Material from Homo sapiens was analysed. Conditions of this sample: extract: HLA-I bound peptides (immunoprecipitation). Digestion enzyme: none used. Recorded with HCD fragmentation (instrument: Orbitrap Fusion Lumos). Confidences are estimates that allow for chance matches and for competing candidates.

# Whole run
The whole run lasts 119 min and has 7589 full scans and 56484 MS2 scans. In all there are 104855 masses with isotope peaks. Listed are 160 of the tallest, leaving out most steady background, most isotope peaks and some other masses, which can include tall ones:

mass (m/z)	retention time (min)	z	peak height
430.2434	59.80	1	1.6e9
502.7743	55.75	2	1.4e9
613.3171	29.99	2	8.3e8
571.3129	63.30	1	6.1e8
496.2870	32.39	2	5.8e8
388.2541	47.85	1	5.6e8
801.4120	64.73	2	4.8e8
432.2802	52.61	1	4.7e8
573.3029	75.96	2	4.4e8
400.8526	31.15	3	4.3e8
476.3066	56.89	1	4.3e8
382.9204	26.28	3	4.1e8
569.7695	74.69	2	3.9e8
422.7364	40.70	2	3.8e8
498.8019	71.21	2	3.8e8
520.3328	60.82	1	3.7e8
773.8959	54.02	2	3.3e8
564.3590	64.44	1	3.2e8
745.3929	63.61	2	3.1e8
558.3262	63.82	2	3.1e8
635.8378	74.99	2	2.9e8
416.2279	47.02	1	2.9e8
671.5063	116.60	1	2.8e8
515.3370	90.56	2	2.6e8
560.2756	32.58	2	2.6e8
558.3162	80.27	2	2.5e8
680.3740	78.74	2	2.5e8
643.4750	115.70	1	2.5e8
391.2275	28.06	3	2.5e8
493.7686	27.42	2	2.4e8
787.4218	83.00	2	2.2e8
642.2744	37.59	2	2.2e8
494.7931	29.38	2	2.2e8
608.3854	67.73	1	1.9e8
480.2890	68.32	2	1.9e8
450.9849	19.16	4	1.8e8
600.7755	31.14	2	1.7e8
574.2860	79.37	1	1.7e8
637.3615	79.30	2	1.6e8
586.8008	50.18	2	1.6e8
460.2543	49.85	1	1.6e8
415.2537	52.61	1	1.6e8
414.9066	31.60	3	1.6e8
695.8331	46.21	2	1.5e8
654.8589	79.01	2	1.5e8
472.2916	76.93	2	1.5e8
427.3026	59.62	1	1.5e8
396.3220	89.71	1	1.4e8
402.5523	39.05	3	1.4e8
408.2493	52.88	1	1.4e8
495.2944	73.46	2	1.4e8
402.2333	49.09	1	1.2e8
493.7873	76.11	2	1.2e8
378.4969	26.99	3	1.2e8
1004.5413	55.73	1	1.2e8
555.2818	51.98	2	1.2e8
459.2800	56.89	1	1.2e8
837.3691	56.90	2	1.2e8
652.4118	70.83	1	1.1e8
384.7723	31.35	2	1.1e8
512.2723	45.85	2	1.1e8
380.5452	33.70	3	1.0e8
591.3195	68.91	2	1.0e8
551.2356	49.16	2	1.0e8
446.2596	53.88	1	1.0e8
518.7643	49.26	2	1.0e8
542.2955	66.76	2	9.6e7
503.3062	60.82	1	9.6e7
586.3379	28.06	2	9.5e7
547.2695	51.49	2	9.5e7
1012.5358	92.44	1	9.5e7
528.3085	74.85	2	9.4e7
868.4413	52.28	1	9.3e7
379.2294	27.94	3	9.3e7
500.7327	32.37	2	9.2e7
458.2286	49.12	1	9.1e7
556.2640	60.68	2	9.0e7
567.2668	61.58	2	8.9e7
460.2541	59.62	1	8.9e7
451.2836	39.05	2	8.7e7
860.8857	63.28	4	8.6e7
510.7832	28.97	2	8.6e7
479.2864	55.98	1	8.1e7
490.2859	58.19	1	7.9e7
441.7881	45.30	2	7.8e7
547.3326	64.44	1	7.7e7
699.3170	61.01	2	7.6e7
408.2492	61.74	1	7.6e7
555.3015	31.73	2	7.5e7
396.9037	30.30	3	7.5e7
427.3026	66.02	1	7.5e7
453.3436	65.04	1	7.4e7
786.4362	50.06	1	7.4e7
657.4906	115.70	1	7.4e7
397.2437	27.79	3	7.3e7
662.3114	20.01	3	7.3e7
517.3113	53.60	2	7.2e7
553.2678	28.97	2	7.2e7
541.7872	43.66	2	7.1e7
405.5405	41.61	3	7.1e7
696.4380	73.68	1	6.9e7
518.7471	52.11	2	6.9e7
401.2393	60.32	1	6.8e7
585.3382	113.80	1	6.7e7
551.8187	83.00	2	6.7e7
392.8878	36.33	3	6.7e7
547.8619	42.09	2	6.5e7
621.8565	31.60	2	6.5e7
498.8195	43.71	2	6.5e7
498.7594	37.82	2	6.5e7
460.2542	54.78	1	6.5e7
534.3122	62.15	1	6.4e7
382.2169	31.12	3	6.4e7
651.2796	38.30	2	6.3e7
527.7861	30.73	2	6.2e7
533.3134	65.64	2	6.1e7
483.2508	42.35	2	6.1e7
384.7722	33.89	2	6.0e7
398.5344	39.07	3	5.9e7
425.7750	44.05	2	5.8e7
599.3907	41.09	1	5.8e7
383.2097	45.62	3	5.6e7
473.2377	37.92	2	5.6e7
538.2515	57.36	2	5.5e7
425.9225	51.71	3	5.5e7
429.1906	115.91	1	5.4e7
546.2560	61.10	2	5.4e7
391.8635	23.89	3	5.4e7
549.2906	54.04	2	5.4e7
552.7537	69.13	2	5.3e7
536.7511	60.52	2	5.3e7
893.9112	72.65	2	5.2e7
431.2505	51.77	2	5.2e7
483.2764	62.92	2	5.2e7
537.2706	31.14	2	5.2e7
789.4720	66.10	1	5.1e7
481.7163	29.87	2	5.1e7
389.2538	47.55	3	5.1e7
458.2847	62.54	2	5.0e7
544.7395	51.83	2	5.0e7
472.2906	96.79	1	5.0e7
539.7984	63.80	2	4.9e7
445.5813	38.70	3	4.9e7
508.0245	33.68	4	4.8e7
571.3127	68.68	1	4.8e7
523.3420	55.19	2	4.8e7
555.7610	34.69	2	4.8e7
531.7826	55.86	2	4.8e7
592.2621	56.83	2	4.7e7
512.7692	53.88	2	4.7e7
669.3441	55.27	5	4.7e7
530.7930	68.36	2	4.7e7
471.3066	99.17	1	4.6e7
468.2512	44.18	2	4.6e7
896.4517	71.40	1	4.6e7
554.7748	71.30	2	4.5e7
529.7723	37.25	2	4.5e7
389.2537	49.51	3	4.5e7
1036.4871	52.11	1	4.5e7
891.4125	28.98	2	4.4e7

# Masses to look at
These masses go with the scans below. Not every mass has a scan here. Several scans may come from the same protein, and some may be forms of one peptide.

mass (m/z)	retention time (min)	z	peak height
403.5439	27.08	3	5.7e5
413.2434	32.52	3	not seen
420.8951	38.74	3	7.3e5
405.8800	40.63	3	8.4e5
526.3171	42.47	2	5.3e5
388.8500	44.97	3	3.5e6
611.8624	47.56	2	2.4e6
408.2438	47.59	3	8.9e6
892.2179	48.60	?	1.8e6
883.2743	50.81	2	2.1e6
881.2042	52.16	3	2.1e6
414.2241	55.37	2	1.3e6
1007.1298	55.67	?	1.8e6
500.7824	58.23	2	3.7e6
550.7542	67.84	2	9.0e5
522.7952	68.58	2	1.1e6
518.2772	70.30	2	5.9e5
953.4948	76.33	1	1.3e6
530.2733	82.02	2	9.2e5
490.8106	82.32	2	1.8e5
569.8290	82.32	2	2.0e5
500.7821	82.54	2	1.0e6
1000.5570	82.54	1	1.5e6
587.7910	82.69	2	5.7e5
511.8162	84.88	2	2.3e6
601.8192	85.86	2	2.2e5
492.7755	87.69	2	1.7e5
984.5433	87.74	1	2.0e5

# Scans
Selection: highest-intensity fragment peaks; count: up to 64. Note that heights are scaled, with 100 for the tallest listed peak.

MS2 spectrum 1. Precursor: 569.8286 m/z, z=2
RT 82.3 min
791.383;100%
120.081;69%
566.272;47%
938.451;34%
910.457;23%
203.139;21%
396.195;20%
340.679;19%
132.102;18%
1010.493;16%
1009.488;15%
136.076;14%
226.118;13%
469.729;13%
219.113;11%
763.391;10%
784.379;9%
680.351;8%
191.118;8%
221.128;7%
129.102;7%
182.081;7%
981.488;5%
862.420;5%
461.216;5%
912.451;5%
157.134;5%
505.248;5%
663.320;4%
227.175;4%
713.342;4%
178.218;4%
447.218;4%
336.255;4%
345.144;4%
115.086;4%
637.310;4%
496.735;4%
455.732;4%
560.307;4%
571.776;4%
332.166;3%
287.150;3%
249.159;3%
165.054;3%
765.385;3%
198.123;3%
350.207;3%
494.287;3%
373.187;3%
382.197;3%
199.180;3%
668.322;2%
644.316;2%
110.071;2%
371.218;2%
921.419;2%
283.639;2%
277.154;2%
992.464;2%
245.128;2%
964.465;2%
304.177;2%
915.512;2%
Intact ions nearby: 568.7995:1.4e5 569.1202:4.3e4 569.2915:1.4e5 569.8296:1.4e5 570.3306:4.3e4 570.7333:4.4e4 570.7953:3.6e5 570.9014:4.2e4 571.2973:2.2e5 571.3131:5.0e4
ID: unidentified

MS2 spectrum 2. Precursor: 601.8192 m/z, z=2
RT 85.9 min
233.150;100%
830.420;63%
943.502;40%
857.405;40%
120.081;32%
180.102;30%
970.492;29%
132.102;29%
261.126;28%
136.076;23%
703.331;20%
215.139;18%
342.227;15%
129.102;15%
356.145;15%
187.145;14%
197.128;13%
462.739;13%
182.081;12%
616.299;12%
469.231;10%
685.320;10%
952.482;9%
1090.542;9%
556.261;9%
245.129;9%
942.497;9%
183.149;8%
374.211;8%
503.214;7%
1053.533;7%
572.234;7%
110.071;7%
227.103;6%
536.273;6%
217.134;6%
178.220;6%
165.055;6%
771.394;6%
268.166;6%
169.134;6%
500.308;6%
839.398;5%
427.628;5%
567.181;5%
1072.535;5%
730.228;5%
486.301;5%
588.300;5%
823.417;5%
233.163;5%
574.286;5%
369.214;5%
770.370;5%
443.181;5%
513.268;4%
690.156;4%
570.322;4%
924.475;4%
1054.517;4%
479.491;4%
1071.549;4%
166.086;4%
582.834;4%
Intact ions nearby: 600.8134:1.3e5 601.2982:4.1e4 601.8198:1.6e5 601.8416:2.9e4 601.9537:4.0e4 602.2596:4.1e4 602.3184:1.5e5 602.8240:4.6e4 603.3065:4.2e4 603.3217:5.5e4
ID: FPEELSPGITL - near certain, 99%
Matched peaks: 120.081 is imm. F, 132.102 is y1, 215.139 is y2-H2O, 217.134 is a2, 227.103 is internal PE, 233.150 is y2, 245.129 is b2, 268.166 is internal PGI, 356.145 is internal PEE, 369.214 is internal PGIT, 469.231 is internal PEEL, 500.308 is y5, 503.214 is b4, 556.261 is internal PEELS, 588.300 is a5, 616.299 is b5, 685.320 is b6-H2O, 703.331 is b6, 839.398 is b8-H2O, 857.405 is b8, 942.497 is a9, 952.482 is b9-H2O, 970.492 is b9, 1053.533 is b10-H2O

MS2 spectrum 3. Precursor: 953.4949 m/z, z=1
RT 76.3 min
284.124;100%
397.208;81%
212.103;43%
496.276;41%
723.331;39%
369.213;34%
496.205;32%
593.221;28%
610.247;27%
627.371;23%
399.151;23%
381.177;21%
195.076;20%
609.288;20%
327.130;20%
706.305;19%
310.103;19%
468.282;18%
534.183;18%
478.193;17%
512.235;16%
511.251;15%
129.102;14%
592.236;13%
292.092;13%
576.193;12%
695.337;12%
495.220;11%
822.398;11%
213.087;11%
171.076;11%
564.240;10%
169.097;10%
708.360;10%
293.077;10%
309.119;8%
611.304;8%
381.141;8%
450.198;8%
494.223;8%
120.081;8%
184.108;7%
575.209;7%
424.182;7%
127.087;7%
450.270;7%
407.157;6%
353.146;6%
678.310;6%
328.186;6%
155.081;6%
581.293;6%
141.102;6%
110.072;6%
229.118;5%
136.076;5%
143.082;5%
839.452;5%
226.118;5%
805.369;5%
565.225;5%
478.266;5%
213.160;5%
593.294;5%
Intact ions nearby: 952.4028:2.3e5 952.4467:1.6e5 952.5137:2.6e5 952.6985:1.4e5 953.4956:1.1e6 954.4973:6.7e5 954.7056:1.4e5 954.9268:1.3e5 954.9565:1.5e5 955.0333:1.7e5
ID: NPDPADLVL - near certain, 99%
Matched peaks: 184.108 is a2, 212.103 is b2, 213.160 is y2-H2O, 284.124 is internal DPA, 327.130 is b3, 328.186 is internal DLV, 381.177 is internal PDPA, 397.208 is internal PADL, 399.151 is internal DPAD, 407.157 is b4-NH3, 424.182 is b4, 478.193 is b5-NH3, 495.220 is b5, 496.205 is internal PDPAD, 496.276 is internal PADLV, 592.236 is b6-H2O, 593.221 is b6-NH3, 609.288 is internal PDPADL, 610.247 is b6, 627.371 is y6, 695.337 is a7, 706.305 is b7-NH3, 723.331 is b7, 805.369 is b8-NH3, 822.398 is b8, 839.452 is y8

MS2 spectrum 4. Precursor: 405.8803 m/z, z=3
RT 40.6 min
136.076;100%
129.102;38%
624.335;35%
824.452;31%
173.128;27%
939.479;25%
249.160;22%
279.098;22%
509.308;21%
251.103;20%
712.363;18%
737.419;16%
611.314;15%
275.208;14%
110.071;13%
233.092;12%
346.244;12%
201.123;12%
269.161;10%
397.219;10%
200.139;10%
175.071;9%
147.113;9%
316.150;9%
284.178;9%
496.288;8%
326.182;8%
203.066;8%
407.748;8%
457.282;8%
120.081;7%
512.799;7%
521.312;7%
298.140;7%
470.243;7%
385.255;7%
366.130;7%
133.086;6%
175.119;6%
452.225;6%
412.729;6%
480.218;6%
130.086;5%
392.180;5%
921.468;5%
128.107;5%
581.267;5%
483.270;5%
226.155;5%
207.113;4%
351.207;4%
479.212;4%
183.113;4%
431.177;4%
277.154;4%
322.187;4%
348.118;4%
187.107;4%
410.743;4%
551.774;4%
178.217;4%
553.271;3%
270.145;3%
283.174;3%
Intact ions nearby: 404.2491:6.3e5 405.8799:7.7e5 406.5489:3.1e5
ID: IYDSLDYAKK - near certain, 99%
Matched peaks: 129.102 is y1-H2O, 130.086 is y1-NH3, 136.076 is imm. Y, 147.113 is y1, 173.128 is internal SL-CO, 175.071 is internal DS-CO, 183.113 is internal SL-H2O, 200.139 is internal AK, 201.123 is internal SL, 203.066 is internal DS, 249.160 is a2, 251.103 is internal YD-CO, 275.208 is y2, 277.154 is b2, 279.098 is internal YD, 298.140 is internal DSL-H2O, 316.150 is internal DSL, 346.244 is y3, 348.118 is internal YDS-H2O, 366.130 is internal YDS, 392.180 is b3, 412.729 is y7^2+, 431.177 is internal DSLD, 470.243 is y8^2+, 479.212 is b4, 509.308 is y4, 551.774 is y9^2+, 624.335 is y5, 737.419 is y6, 824.452 is y7, 921.468 is y8-H2O, 939.479 is y8

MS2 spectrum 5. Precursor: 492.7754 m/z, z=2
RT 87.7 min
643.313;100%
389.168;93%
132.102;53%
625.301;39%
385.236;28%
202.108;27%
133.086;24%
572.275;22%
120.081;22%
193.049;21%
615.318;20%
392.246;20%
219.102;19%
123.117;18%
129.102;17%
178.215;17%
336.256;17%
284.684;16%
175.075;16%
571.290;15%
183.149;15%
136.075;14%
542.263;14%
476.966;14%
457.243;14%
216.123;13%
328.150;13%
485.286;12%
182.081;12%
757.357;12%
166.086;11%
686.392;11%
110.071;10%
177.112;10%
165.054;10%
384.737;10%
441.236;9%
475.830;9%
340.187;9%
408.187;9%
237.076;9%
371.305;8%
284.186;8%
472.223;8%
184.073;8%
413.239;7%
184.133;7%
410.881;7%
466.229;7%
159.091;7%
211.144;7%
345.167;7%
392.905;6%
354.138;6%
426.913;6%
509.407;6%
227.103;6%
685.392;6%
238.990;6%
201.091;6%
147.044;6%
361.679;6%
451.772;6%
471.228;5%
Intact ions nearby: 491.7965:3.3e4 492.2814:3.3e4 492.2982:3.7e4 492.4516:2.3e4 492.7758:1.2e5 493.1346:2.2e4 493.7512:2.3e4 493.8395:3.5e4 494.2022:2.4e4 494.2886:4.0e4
ID: TPEIMAPIL - near certain, 98%
Matched peaks: 132.102 is y1, 328.150 is b3, 340.187 is internal PEI, 413.239 is a4, 441.236 is b4, 471.228 is internal PEIM, 542.263 is internal PEIMA, 572.275 is b5, 615.318 is a6, 625.301 is b6-H2O, 643.313 is b6

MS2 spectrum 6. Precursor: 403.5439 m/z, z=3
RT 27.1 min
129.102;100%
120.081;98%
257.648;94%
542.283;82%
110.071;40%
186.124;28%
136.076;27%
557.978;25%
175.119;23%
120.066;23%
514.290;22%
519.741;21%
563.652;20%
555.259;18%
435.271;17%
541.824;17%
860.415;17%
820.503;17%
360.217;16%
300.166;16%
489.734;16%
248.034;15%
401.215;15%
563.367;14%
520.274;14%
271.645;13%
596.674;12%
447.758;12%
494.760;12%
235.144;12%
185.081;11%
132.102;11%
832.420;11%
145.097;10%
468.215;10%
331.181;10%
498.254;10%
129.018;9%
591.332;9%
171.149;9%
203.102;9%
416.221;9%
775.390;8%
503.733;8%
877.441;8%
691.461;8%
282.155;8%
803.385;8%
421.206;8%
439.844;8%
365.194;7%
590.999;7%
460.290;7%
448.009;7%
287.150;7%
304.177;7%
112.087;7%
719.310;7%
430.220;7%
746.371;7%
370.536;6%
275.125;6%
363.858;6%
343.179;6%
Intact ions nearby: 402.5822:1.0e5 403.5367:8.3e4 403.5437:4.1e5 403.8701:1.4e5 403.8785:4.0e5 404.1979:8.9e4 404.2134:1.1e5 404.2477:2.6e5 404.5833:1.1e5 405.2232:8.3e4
ID: FRTHFGGGKTT - near certain, 99%
Matched peaks: 110.071 is imm. H, 112.087 is imm. R-NH3, 120.066 is y1, 120.081 is imm. F, 203.102 is y2-H2O, 271.645 is b4^2+, 287.150 is b2-NH3, 300.166 is internal GGGK, 304.177 is b2, 494.760 is b9^2+, 514.290 is a4, 520.274 is y6, 542.283 is b4, 746.371 is b6, 832.420 is a8, 860.415 is b8

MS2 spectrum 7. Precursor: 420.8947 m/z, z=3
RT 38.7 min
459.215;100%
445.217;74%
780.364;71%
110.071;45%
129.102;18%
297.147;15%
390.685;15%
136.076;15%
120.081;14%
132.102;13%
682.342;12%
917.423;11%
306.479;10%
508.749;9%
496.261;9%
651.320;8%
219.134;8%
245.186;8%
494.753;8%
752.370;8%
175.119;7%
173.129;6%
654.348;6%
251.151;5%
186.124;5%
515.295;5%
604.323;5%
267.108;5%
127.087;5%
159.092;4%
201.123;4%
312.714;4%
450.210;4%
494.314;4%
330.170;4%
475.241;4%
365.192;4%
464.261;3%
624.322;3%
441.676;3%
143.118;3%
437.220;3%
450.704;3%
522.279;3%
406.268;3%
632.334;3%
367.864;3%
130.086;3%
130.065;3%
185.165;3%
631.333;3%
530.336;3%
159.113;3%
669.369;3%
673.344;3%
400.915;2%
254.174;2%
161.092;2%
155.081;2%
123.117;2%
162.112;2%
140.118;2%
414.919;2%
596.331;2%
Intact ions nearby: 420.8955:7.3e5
ID: HRVEEEHVIL - near certain, 99%
Matched peaks: 110.071 is imm. H, 132.102 is y1, 245.186 is y2, 267.108 is internal EH, 390.685 is b6^2+, 450.210 is b7-H2O^2+, 450.704 is b7-NH3^2+, 459.215 is b7^2+, 508.749 is b8^2+, 522.279 is b4, 651.320 is b5, 752.370 is a6, 780.364 is b6, 917.423 is b7

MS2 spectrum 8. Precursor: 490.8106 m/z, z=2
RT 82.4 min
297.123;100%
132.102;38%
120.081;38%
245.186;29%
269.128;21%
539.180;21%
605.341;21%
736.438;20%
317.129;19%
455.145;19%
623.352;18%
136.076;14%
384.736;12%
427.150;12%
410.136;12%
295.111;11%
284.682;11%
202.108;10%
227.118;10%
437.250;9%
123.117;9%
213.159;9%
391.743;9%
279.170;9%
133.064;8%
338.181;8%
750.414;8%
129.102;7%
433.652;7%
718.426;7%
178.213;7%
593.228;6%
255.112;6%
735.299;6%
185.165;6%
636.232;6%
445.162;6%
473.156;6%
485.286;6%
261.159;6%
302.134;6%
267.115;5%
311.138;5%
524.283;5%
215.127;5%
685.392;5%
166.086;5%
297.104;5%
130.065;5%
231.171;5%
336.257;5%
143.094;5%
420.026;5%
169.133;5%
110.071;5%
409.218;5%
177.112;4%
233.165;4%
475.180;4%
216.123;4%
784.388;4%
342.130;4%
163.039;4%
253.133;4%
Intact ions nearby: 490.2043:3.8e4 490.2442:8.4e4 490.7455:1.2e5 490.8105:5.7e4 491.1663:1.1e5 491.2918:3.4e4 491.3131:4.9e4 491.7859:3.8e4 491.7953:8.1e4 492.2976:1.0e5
ID: SHLVSVLLL - very likely, 95%
Matched peaks: 110.071 is imm. H, 132.102 is y1, 245.186 is y2, 338.181 is b3, 437.250 is b4, 524.283 is b5, 605.341 is b6-H2O, 623.352 is b6, 718.426 is b7-H2O, 736.438 is b7

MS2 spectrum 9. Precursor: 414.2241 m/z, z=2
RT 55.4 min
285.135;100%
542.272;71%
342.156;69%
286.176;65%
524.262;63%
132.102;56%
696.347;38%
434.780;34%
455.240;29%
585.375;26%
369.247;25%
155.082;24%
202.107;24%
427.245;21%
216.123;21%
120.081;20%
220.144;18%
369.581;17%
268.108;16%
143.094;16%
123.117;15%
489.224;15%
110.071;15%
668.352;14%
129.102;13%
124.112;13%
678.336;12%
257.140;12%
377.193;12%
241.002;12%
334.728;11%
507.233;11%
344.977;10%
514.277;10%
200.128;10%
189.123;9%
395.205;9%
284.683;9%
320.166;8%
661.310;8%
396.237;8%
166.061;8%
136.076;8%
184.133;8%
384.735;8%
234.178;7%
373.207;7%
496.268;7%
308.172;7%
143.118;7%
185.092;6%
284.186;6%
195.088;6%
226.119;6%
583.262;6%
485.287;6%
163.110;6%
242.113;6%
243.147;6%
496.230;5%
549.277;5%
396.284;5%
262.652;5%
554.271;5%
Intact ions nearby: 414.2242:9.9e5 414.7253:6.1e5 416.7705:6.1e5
ID: FHGISPGL - near certain, 99%
Matched peaks: 110.071 is imm. H, 120.081 is imm. F, 132.102 is y1, 155.082 is internal PG, 185.092 is internal SP, 189.123 is y2, 195.088 is internal HG, 242.113 is internal SPG, 257.140 is a2, 285.135 is b2, 286.176 is y3, 308.172 is internal HGI, 320.166 is b6^2+, 342.156 is b3, 373.207 is y4, 395.205 is internal HGIS, 427.245 is a4, 455.240 is b4, 514.277 is a5, 524.262 is b5-H2O, 542.272 is b5, 668.352 is a7, 678.336 is b7-H2O, 696.347 is b7

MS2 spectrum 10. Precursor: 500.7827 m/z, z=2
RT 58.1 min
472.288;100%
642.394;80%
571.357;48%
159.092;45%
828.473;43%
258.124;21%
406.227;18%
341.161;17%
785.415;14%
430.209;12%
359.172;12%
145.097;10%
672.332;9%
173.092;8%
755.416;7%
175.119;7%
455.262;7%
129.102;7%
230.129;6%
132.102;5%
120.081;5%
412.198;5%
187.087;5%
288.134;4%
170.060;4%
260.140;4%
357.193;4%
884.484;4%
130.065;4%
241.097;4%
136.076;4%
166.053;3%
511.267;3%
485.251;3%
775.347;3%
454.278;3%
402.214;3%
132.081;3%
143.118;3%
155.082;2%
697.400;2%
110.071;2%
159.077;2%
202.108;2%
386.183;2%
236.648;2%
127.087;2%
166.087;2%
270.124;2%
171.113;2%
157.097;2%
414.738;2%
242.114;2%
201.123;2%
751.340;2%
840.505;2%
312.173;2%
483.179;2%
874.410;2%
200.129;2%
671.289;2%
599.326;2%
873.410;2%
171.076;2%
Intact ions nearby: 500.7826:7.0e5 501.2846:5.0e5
ID: ATWAVPTVR - near certain, 99%
Matched peaks: 143.118 is internal AV-CO, 145.097 is a2, 155.082 is b2-H2O, 159.092 is imm. W, 171.113 is internal AV, 173.092 is b2, 175.119 is y1, 201.123 is internal TV, 230.129 is internal WA-CO, 236.648 is y4^2+, 258.124 is internal WA, 260.140 is internal TW-CO, 270.124 is internal TW-H2O, 288.134 is internal TW, 341.161 is b3-H2O, 357.193 is internal WAV, 359.172 is b3, 402.214 is a4, 406.227 is y7-NH3^2+, 412.198 is b4-H2O, 414.738 is y7^2+, 430.209 is b4, 454.278 is y4-H2O, 455.262 is y4-NH3, 472.288 is y4, 511.267 is b5-H2O, 571.357 is y5, 642.394 is y6, 828.473 is y7

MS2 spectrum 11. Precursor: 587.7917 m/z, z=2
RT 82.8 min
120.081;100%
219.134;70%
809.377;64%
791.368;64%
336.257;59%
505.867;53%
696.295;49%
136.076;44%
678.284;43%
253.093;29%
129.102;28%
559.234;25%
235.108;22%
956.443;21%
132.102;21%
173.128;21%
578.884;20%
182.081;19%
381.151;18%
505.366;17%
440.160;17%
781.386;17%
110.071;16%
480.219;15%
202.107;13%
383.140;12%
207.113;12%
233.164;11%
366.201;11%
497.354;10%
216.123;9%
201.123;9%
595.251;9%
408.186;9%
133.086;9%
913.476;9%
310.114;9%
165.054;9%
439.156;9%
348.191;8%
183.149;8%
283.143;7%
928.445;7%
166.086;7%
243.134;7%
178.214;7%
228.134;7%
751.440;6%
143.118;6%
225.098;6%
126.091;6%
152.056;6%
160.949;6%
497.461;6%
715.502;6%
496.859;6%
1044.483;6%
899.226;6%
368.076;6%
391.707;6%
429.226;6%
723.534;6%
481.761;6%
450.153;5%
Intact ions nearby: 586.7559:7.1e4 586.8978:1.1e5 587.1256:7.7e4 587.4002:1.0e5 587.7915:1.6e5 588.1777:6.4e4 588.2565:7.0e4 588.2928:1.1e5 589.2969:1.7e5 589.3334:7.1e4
ID: DHGAVDTIFSL - near certain, 99%
Matched peaks: 110.071 is imm. H, 120.081 is imm. F, 132.102 is y1, 201.123 is y2-H2O, 207.113 is internal FS-CO, 219.134 is y2, 225.098 is a2, 228.134 is internal GAV, 235.108 is internal FS, 253.093 is b2, 310.114 is b3, 348.191 is y3-H2O, 366.201 is y3, 381.151 is b4, 480.219 is b5, 595.251 is b6, 678.284 is b7-H2O, 696.295 is b7, 781.386 is a8, 791.368 is b8-H2O, 809.377 is b8, 928.445 is a9, 956.443 is b9

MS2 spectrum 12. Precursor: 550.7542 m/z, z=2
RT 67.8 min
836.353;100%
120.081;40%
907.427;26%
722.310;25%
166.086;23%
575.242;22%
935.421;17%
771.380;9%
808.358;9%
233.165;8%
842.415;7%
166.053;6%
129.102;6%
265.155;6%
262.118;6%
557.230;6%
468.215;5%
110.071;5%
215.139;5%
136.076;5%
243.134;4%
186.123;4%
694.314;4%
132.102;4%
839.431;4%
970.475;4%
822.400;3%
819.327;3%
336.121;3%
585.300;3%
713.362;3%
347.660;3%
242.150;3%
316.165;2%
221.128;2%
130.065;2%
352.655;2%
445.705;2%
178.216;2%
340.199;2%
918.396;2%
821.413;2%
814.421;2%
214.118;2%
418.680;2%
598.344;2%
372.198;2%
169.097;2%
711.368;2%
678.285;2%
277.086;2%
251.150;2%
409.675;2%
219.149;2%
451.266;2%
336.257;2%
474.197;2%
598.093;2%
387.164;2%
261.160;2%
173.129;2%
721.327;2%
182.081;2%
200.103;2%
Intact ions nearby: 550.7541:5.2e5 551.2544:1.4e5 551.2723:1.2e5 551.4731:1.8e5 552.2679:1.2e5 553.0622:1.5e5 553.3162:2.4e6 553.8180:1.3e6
ID: DRDSTFNVF - near certain, 99%
Matched peaks: 120.081 is imm. F, 166.086 is y1, 186.123 is internal NV-CO, 214.118 is internal NV, 262.118 is internal FN, 265.155 is y2, 352.655 is b6-H2O^2+, 387.164 is b3, 409.675 is b7-H2O^2+, 418.680 is b7^2+, 468.215 is b8^2+, 474.197 is b4, 557.230 is b5-H2O, 575.242 is b5, 694.314 is a6, 722.310 is b6, 808.358 is a7, 819.327 is b7-NH3, 836.353 is b7, 907.427 is a8, 918.396 is b8-NH3, 935.421 is b8

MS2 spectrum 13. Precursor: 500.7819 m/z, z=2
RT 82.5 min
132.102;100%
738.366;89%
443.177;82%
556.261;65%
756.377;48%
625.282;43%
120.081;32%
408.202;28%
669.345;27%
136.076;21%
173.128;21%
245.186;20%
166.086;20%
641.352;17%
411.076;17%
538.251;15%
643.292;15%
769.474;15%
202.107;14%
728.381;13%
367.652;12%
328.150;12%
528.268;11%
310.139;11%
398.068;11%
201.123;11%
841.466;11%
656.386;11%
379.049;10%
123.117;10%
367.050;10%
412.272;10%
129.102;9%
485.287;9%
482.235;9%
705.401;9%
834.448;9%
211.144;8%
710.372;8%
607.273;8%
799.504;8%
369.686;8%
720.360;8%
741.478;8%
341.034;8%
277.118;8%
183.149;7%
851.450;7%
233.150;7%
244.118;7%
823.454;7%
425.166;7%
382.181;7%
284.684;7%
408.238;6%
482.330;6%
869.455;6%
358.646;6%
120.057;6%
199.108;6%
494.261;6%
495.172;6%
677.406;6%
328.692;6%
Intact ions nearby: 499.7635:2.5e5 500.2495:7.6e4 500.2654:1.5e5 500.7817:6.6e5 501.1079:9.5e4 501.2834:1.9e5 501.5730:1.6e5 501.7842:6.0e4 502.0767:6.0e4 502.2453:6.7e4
ID: LPTEDISLL - near certain, 98%
Matched peaks: 132.102 is y1, 183.149 is a2, 211.144 is b2, 245.186 is y2, 310.139 is internal PTE-H2O, 328.150 is internal PTE, 443.177 is internal PTED, 528.268 is a5, 538.251 is b5-H2O, 556.261 is b5, 641.352 is a6, 643.292 is internal PTEDIS, 669.345 is b6, 728.381 is a7, 738.366 is b7-H2O, 756.377 is b7, 841.466 is a8, 851.450 is b8-H2O, 869.455 is b8

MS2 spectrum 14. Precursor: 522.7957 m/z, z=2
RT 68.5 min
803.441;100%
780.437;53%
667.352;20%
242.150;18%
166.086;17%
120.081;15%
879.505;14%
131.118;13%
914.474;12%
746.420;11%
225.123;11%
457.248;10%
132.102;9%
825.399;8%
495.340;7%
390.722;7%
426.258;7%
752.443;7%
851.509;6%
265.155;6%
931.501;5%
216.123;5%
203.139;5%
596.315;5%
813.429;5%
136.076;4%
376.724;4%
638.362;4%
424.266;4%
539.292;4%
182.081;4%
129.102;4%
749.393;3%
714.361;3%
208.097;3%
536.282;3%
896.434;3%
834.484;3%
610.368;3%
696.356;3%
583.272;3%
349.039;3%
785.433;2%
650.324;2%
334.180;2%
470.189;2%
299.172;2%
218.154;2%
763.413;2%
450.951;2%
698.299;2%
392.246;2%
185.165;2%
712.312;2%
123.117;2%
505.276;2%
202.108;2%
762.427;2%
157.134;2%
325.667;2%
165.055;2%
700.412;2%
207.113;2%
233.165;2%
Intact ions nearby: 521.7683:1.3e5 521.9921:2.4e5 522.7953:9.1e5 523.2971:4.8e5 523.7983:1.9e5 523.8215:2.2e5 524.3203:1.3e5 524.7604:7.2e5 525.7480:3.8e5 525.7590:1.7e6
ID: LQGPLRDVF - near certain, 99%
Matched peaks: 120.081 is imm. F, 166.086 is y1, 225.123 is b2-NH3, 242.150 is b2, 265.155 is y2, 299.172 is b3, 390.722 is b7^2+, 424.266 is internal GPLR, 457.248 is y8-H2O^2+, 536.282 is y4, 746.420 is y6, 752.443 is a7, 762.427 is b7-H2O, 763.413 is b7-NH3, 780.437 is b7, 785.433 is y7-H2O, 803.441 is y7, 851.509 is a8, 879.505 is b8, 914.474 is y8-NH3, 931.501 is y8

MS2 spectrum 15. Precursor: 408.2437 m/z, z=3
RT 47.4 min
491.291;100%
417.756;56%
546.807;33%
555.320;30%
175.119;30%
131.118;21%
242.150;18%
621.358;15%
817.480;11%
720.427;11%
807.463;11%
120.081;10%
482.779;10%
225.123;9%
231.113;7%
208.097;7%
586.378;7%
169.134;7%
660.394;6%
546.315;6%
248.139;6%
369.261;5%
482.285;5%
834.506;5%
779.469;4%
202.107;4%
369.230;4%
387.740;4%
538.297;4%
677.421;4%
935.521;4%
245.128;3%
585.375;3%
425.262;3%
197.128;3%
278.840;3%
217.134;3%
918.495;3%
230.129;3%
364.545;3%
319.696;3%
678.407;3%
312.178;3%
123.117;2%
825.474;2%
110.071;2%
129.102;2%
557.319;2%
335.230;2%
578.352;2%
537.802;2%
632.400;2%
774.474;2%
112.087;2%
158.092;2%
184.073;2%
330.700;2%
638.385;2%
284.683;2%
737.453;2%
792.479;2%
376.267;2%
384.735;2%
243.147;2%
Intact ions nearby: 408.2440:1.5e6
ID: LQFPVGRIHR - near certain, 99%
Matched peaks: 110.071 is imm. H, 112.087 is imm. R-NH3, 120.081 is imm. F, 158.092 is y1-NH3, 169.134 is internal PV-CO, 175.119 is y1, 197.128 is internal PV, 217.134 is internal FP-CO, 225.123 is b2-NH3, 242.150 is b2, 245.128 is internal FP, 278.840 is y7^3+, 312.178 is y2, 319.696 is y5^2+, 369.230 is y6^2+, 417.756 is y7^2+, 425.262 is y3, 482.779 is y8-NH3^2+, 491.291 is y8^2+, 546.807 is y9-NH3^2+, 555.320 is y9^2+, 621.358 is y5-NH3, 638.385 is y5, 660.394 is internal PVGRIH, 720.427 is y6-NH3, 737.453 is y6, 817.480 is y7-NH3, 834.506 is y7

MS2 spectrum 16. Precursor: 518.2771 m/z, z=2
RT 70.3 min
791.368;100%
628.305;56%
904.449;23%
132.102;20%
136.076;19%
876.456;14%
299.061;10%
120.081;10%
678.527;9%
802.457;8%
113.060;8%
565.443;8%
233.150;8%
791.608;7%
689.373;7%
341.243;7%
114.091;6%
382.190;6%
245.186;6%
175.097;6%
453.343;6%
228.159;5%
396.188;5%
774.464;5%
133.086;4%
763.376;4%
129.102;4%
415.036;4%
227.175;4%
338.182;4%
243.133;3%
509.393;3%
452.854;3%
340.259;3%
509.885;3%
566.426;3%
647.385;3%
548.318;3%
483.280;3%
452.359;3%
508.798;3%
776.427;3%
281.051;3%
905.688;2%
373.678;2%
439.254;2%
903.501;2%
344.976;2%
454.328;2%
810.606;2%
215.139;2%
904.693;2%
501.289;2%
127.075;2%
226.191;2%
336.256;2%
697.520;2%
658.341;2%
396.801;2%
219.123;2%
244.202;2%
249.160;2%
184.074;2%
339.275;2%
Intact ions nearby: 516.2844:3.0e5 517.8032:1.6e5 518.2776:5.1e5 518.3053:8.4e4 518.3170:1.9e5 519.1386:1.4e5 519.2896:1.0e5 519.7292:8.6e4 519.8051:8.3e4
ID: ARDGLDYIL - very likely, 90%
Matched peaks: 114.091 is y1-H2O, 132.102 is y1, 136.076 is imm. Y, 227.175 is y2-H2O, 245.186 is y2, 396.188 is b7^2+, 628.305 is b6, 763.376 is a7, 791.368 is b7, 876.456 is a8, 904.449 is b8

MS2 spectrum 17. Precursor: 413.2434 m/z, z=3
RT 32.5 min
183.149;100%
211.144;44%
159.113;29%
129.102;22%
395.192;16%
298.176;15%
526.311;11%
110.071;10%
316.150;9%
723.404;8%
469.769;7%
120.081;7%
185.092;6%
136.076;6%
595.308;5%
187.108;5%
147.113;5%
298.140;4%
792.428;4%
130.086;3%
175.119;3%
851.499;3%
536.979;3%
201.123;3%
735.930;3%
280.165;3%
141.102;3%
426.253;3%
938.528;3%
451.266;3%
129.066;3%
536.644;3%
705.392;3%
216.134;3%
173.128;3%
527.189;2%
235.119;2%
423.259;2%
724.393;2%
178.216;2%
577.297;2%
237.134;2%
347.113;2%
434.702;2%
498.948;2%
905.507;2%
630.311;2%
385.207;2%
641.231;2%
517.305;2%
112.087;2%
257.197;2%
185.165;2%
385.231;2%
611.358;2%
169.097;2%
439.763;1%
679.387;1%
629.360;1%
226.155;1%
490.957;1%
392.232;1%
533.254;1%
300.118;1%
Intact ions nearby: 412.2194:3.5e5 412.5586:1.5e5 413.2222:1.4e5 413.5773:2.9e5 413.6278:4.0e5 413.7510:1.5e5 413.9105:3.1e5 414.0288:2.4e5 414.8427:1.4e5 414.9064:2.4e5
ID: SVLSKKGDYLK - near certain, 99%
Matched peaks: 129.102 is y1-H2O, 130.086 is y1-NH3, 136.076 is imm. Y, 147.113 is y1, 159.113 is a2, 169.097 is b2-H2O, 187.108 is b2, 423.259 is y3, 426.253 is y7^2+, 469.769 is y8^2+, 517.305 is y9-H2O^2+, 526.311 is y9^2+, 577.297 is y5-H2O, 595.308 is y5, 705.392 is y6-H2O, 723.404 is y6, 851.499 is y7, 938.528 is y8

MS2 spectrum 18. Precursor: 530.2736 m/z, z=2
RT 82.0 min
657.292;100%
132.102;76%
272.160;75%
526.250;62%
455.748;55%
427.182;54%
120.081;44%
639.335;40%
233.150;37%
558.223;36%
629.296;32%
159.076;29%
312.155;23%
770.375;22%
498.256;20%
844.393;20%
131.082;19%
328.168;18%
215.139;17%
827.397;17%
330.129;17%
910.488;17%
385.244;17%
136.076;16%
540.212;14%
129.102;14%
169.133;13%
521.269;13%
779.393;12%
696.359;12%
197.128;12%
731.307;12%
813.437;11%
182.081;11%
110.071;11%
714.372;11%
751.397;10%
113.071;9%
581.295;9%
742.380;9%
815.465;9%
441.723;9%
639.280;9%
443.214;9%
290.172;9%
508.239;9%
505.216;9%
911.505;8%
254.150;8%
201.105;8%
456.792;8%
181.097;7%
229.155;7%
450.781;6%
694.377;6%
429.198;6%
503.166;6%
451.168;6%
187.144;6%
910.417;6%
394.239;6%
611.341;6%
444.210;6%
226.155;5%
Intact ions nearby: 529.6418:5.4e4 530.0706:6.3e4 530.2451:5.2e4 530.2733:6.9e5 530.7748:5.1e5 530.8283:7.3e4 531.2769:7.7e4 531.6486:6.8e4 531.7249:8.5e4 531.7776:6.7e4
ID: MPVDDVIGTL - near certain, 99%
Matched peaks: 131.082 is internal GT-CO, 132.102 is y1, 159.076 is internal GT, 169.133 is internal PV-CO, 197.128 is internal PV, 201.105 is a2, 215.139 is y2-H2O, 233.150 is y2, 272.160 is y3-H2O, 290.172 is y3, 312.155 is internal PVD, 328.168 is b3, 330.129 is internal VDD, 385.244 is y4-H2O, 427.182 is internal PVDD, 429.198 is internal VDDV, 443.214 is internal DDVI, 521.269 is prec-H2O^2+, 526.250 is internal PVDDV, 540.212 is b5-H2O, 558.223 is b5, 629.296 is a6, 639.280 is b6-H2O, 639.335 is internal PVDDVI, 657.292 is b6, 714.372 is y7-H2O, 742.380 is a7, 770.375 is b7, 813.437 is y8-H2O, 827.397 is b8, 910.488 is y9-H2O

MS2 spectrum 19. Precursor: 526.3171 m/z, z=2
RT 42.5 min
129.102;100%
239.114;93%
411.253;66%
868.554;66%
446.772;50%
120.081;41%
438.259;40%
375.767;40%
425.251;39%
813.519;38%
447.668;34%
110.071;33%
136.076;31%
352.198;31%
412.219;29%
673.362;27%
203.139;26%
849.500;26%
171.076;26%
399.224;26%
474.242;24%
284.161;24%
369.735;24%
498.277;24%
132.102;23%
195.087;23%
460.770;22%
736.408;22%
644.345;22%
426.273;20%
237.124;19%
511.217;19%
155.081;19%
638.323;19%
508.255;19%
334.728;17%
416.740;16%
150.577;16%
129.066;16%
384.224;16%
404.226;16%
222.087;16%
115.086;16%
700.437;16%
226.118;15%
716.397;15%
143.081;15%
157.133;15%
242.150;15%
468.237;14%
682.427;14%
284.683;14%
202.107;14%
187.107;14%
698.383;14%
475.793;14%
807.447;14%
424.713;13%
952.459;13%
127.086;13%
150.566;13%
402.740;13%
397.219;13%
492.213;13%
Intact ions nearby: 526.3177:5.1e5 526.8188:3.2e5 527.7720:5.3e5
ID: THLKQQLAL - near certain, 99%
Matched peaks: 110.071 is imm. H, 132.102 is y1, 203.139 is y2, 239.114 is b2, 352.198 is b3, 416.740 is b7-NH3^2+, 425.251 is b7^2+, 426.273 is y4-H2O, 460.770 is b8^2+, 475.793 is y8^2+, 700.437 is y6, 736.408 is b6, 813.519 is y7, 849.500 is b7

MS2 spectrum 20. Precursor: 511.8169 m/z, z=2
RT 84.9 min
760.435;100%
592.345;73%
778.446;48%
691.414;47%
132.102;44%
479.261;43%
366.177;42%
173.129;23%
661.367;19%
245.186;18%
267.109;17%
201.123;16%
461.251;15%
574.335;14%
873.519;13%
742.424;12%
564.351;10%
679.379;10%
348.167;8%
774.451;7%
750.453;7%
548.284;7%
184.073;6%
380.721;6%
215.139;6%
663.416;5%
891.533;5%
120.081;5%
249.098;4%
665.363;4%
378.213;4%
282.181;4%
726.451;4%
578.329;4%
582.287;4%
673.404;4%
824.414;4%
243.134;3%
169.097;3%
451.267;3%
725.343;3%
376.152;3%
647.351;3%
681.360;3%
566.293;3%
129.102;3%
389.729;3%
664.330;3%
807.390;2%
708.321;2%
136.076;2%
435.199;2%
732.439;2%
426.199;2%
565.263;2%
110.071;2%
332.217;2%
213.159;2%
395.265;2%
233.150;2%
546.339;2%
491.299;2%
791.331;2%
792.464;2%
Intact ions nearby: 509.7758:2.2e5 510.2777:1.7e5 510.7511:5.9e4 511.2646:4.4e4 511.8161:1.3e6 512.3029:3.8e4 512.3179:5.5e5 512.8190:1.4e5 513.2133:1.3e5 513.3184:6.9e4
ID: EHVLLVSIL - near certain, 99%
Matched peaks: 110.071 is imm. H, 132.102 is y1, 173.129 is internal SI-CO, 201.123 is internal SI, 213.159 is internal VL, 245.186 is y2, 249.098 is b2-H2O, 267.109 is b2, 332.217 is y3, 348.167 is b3-H2O, 366.177 is b3, 380.721 is b7-H2O^2+, 389.729 is b7^2+, 451.267 is a4, 461.251 is b4-H2O, 479.261 is b4, 564.351 is a5, 574.335 is b5-H2O, 592.345 is b5, 663.416 is a6, 673.404 is b6-H2O, 691.414 is b6, 750.453 is a7, 760.435 is b7-H2O, 778.446 is b7, 873.519 is b8-H2O, 891.533 is b8

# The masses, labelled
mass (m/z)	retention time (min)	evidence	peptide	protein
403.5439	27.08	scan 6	FRTHFGGGKTT	RPS24
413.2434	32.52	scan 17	SVLSKKGDYLK	FKBP9
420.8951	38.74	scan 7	HRVEEEHVIL	IREB2
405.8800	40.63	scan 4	IYDSLDYAKK	RPS24
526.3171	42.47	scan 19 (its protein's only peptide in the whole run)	THLKQQLAL	TXLNA (rests on one peptide)
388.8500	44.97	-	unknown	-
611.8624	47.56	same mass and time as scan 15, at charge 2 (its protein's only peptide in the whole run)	LQFPVGRIHR	H2AC1 (or a close relative) (rests on one peptide)
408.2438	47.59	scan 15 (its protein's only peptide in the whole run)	LQFPVGRIHR	H2AC1 (or a close relative) (rests on one peptide)
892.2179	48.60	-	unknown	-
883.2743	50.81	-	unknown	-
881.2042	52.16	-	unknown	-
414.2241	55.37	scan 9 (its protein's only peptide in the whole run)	FHGISPGL	ZBTB4 (rests on one peptide)
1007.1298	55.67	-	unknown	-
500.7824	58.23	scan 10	ATWAVPTVR	BRAT1
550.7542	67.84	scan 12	DRDSTFNVF	FKBP9
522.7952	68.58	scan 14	LQGPLRDVF	TUBE1
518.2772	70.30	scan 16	ARDGLDYIL	NOM1
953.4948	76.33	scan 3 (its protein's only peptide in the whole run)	NPDPADLVL	TEF (rests on one peptide)
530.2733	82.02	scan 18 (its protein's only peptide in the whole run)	MPVDDVIGTL	NIPA2 (rests on one peptide)
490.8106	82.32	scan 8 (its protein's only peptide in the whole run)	SHLVSVLLL	SLC30A5 (rests on one peptide)
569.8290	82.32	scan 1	unknown	-
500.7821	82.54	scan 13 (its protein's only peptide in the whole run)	LPTEDISLL	SLC1A2 (rests on one peptide)
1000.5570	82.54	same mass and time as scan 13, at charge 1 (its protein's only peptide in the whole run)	LPTEDISLL	SLC1A2 (rests on one peptide)
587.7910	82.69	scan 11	DHGAVDTIFSL	BRAT1
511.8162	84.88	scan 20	EHVLLVSIL	NOM1
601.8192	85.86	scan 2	FPEELSPGITL	IREB2
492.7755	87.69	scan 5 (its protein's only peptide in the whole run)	TPEIMAPIL	ADRM1 (rests on one peptide)
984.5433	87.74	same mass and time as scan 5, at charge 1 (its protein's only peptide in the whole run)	TPEIMAPIL	ADRM1 (rests on one peptide)

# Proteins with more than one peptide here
- Scans 2 and 7: 2 peptides of Iron-responsive element-binding protein 2 (IREB2, P48200). These scans cover residues 672-681 and 914-924 of its 963 residues.
- Scans 4 and 6: 2 peptides of Small ribosomal subunit protein eS24 (RPS24, P62847). These scans cover residues 60-70 and 75-84 of its 133 residues.
- Scans 10 and 11: 2 peptides of Integrator complex assembly factor BRAT1 (BRAT1, Q6PJG6). These scans cover residues 112-120 and 142-152 of its 821 residues.
- Scans 12 and 17: 2 peptides of Peptidyl-prolyl cis-trans isomerase FKBP9 (FKBP9, O95302). These scans cover residues 76-84 and 383-393 of its 570 residues.
- Scans 16 and 20: 2 peptides of Nucleolar MIF4G domain-containing protein 1 (NOM1, Q5C9Z4). These scans cover residues 212-220 and 421-429 of its 860 residues.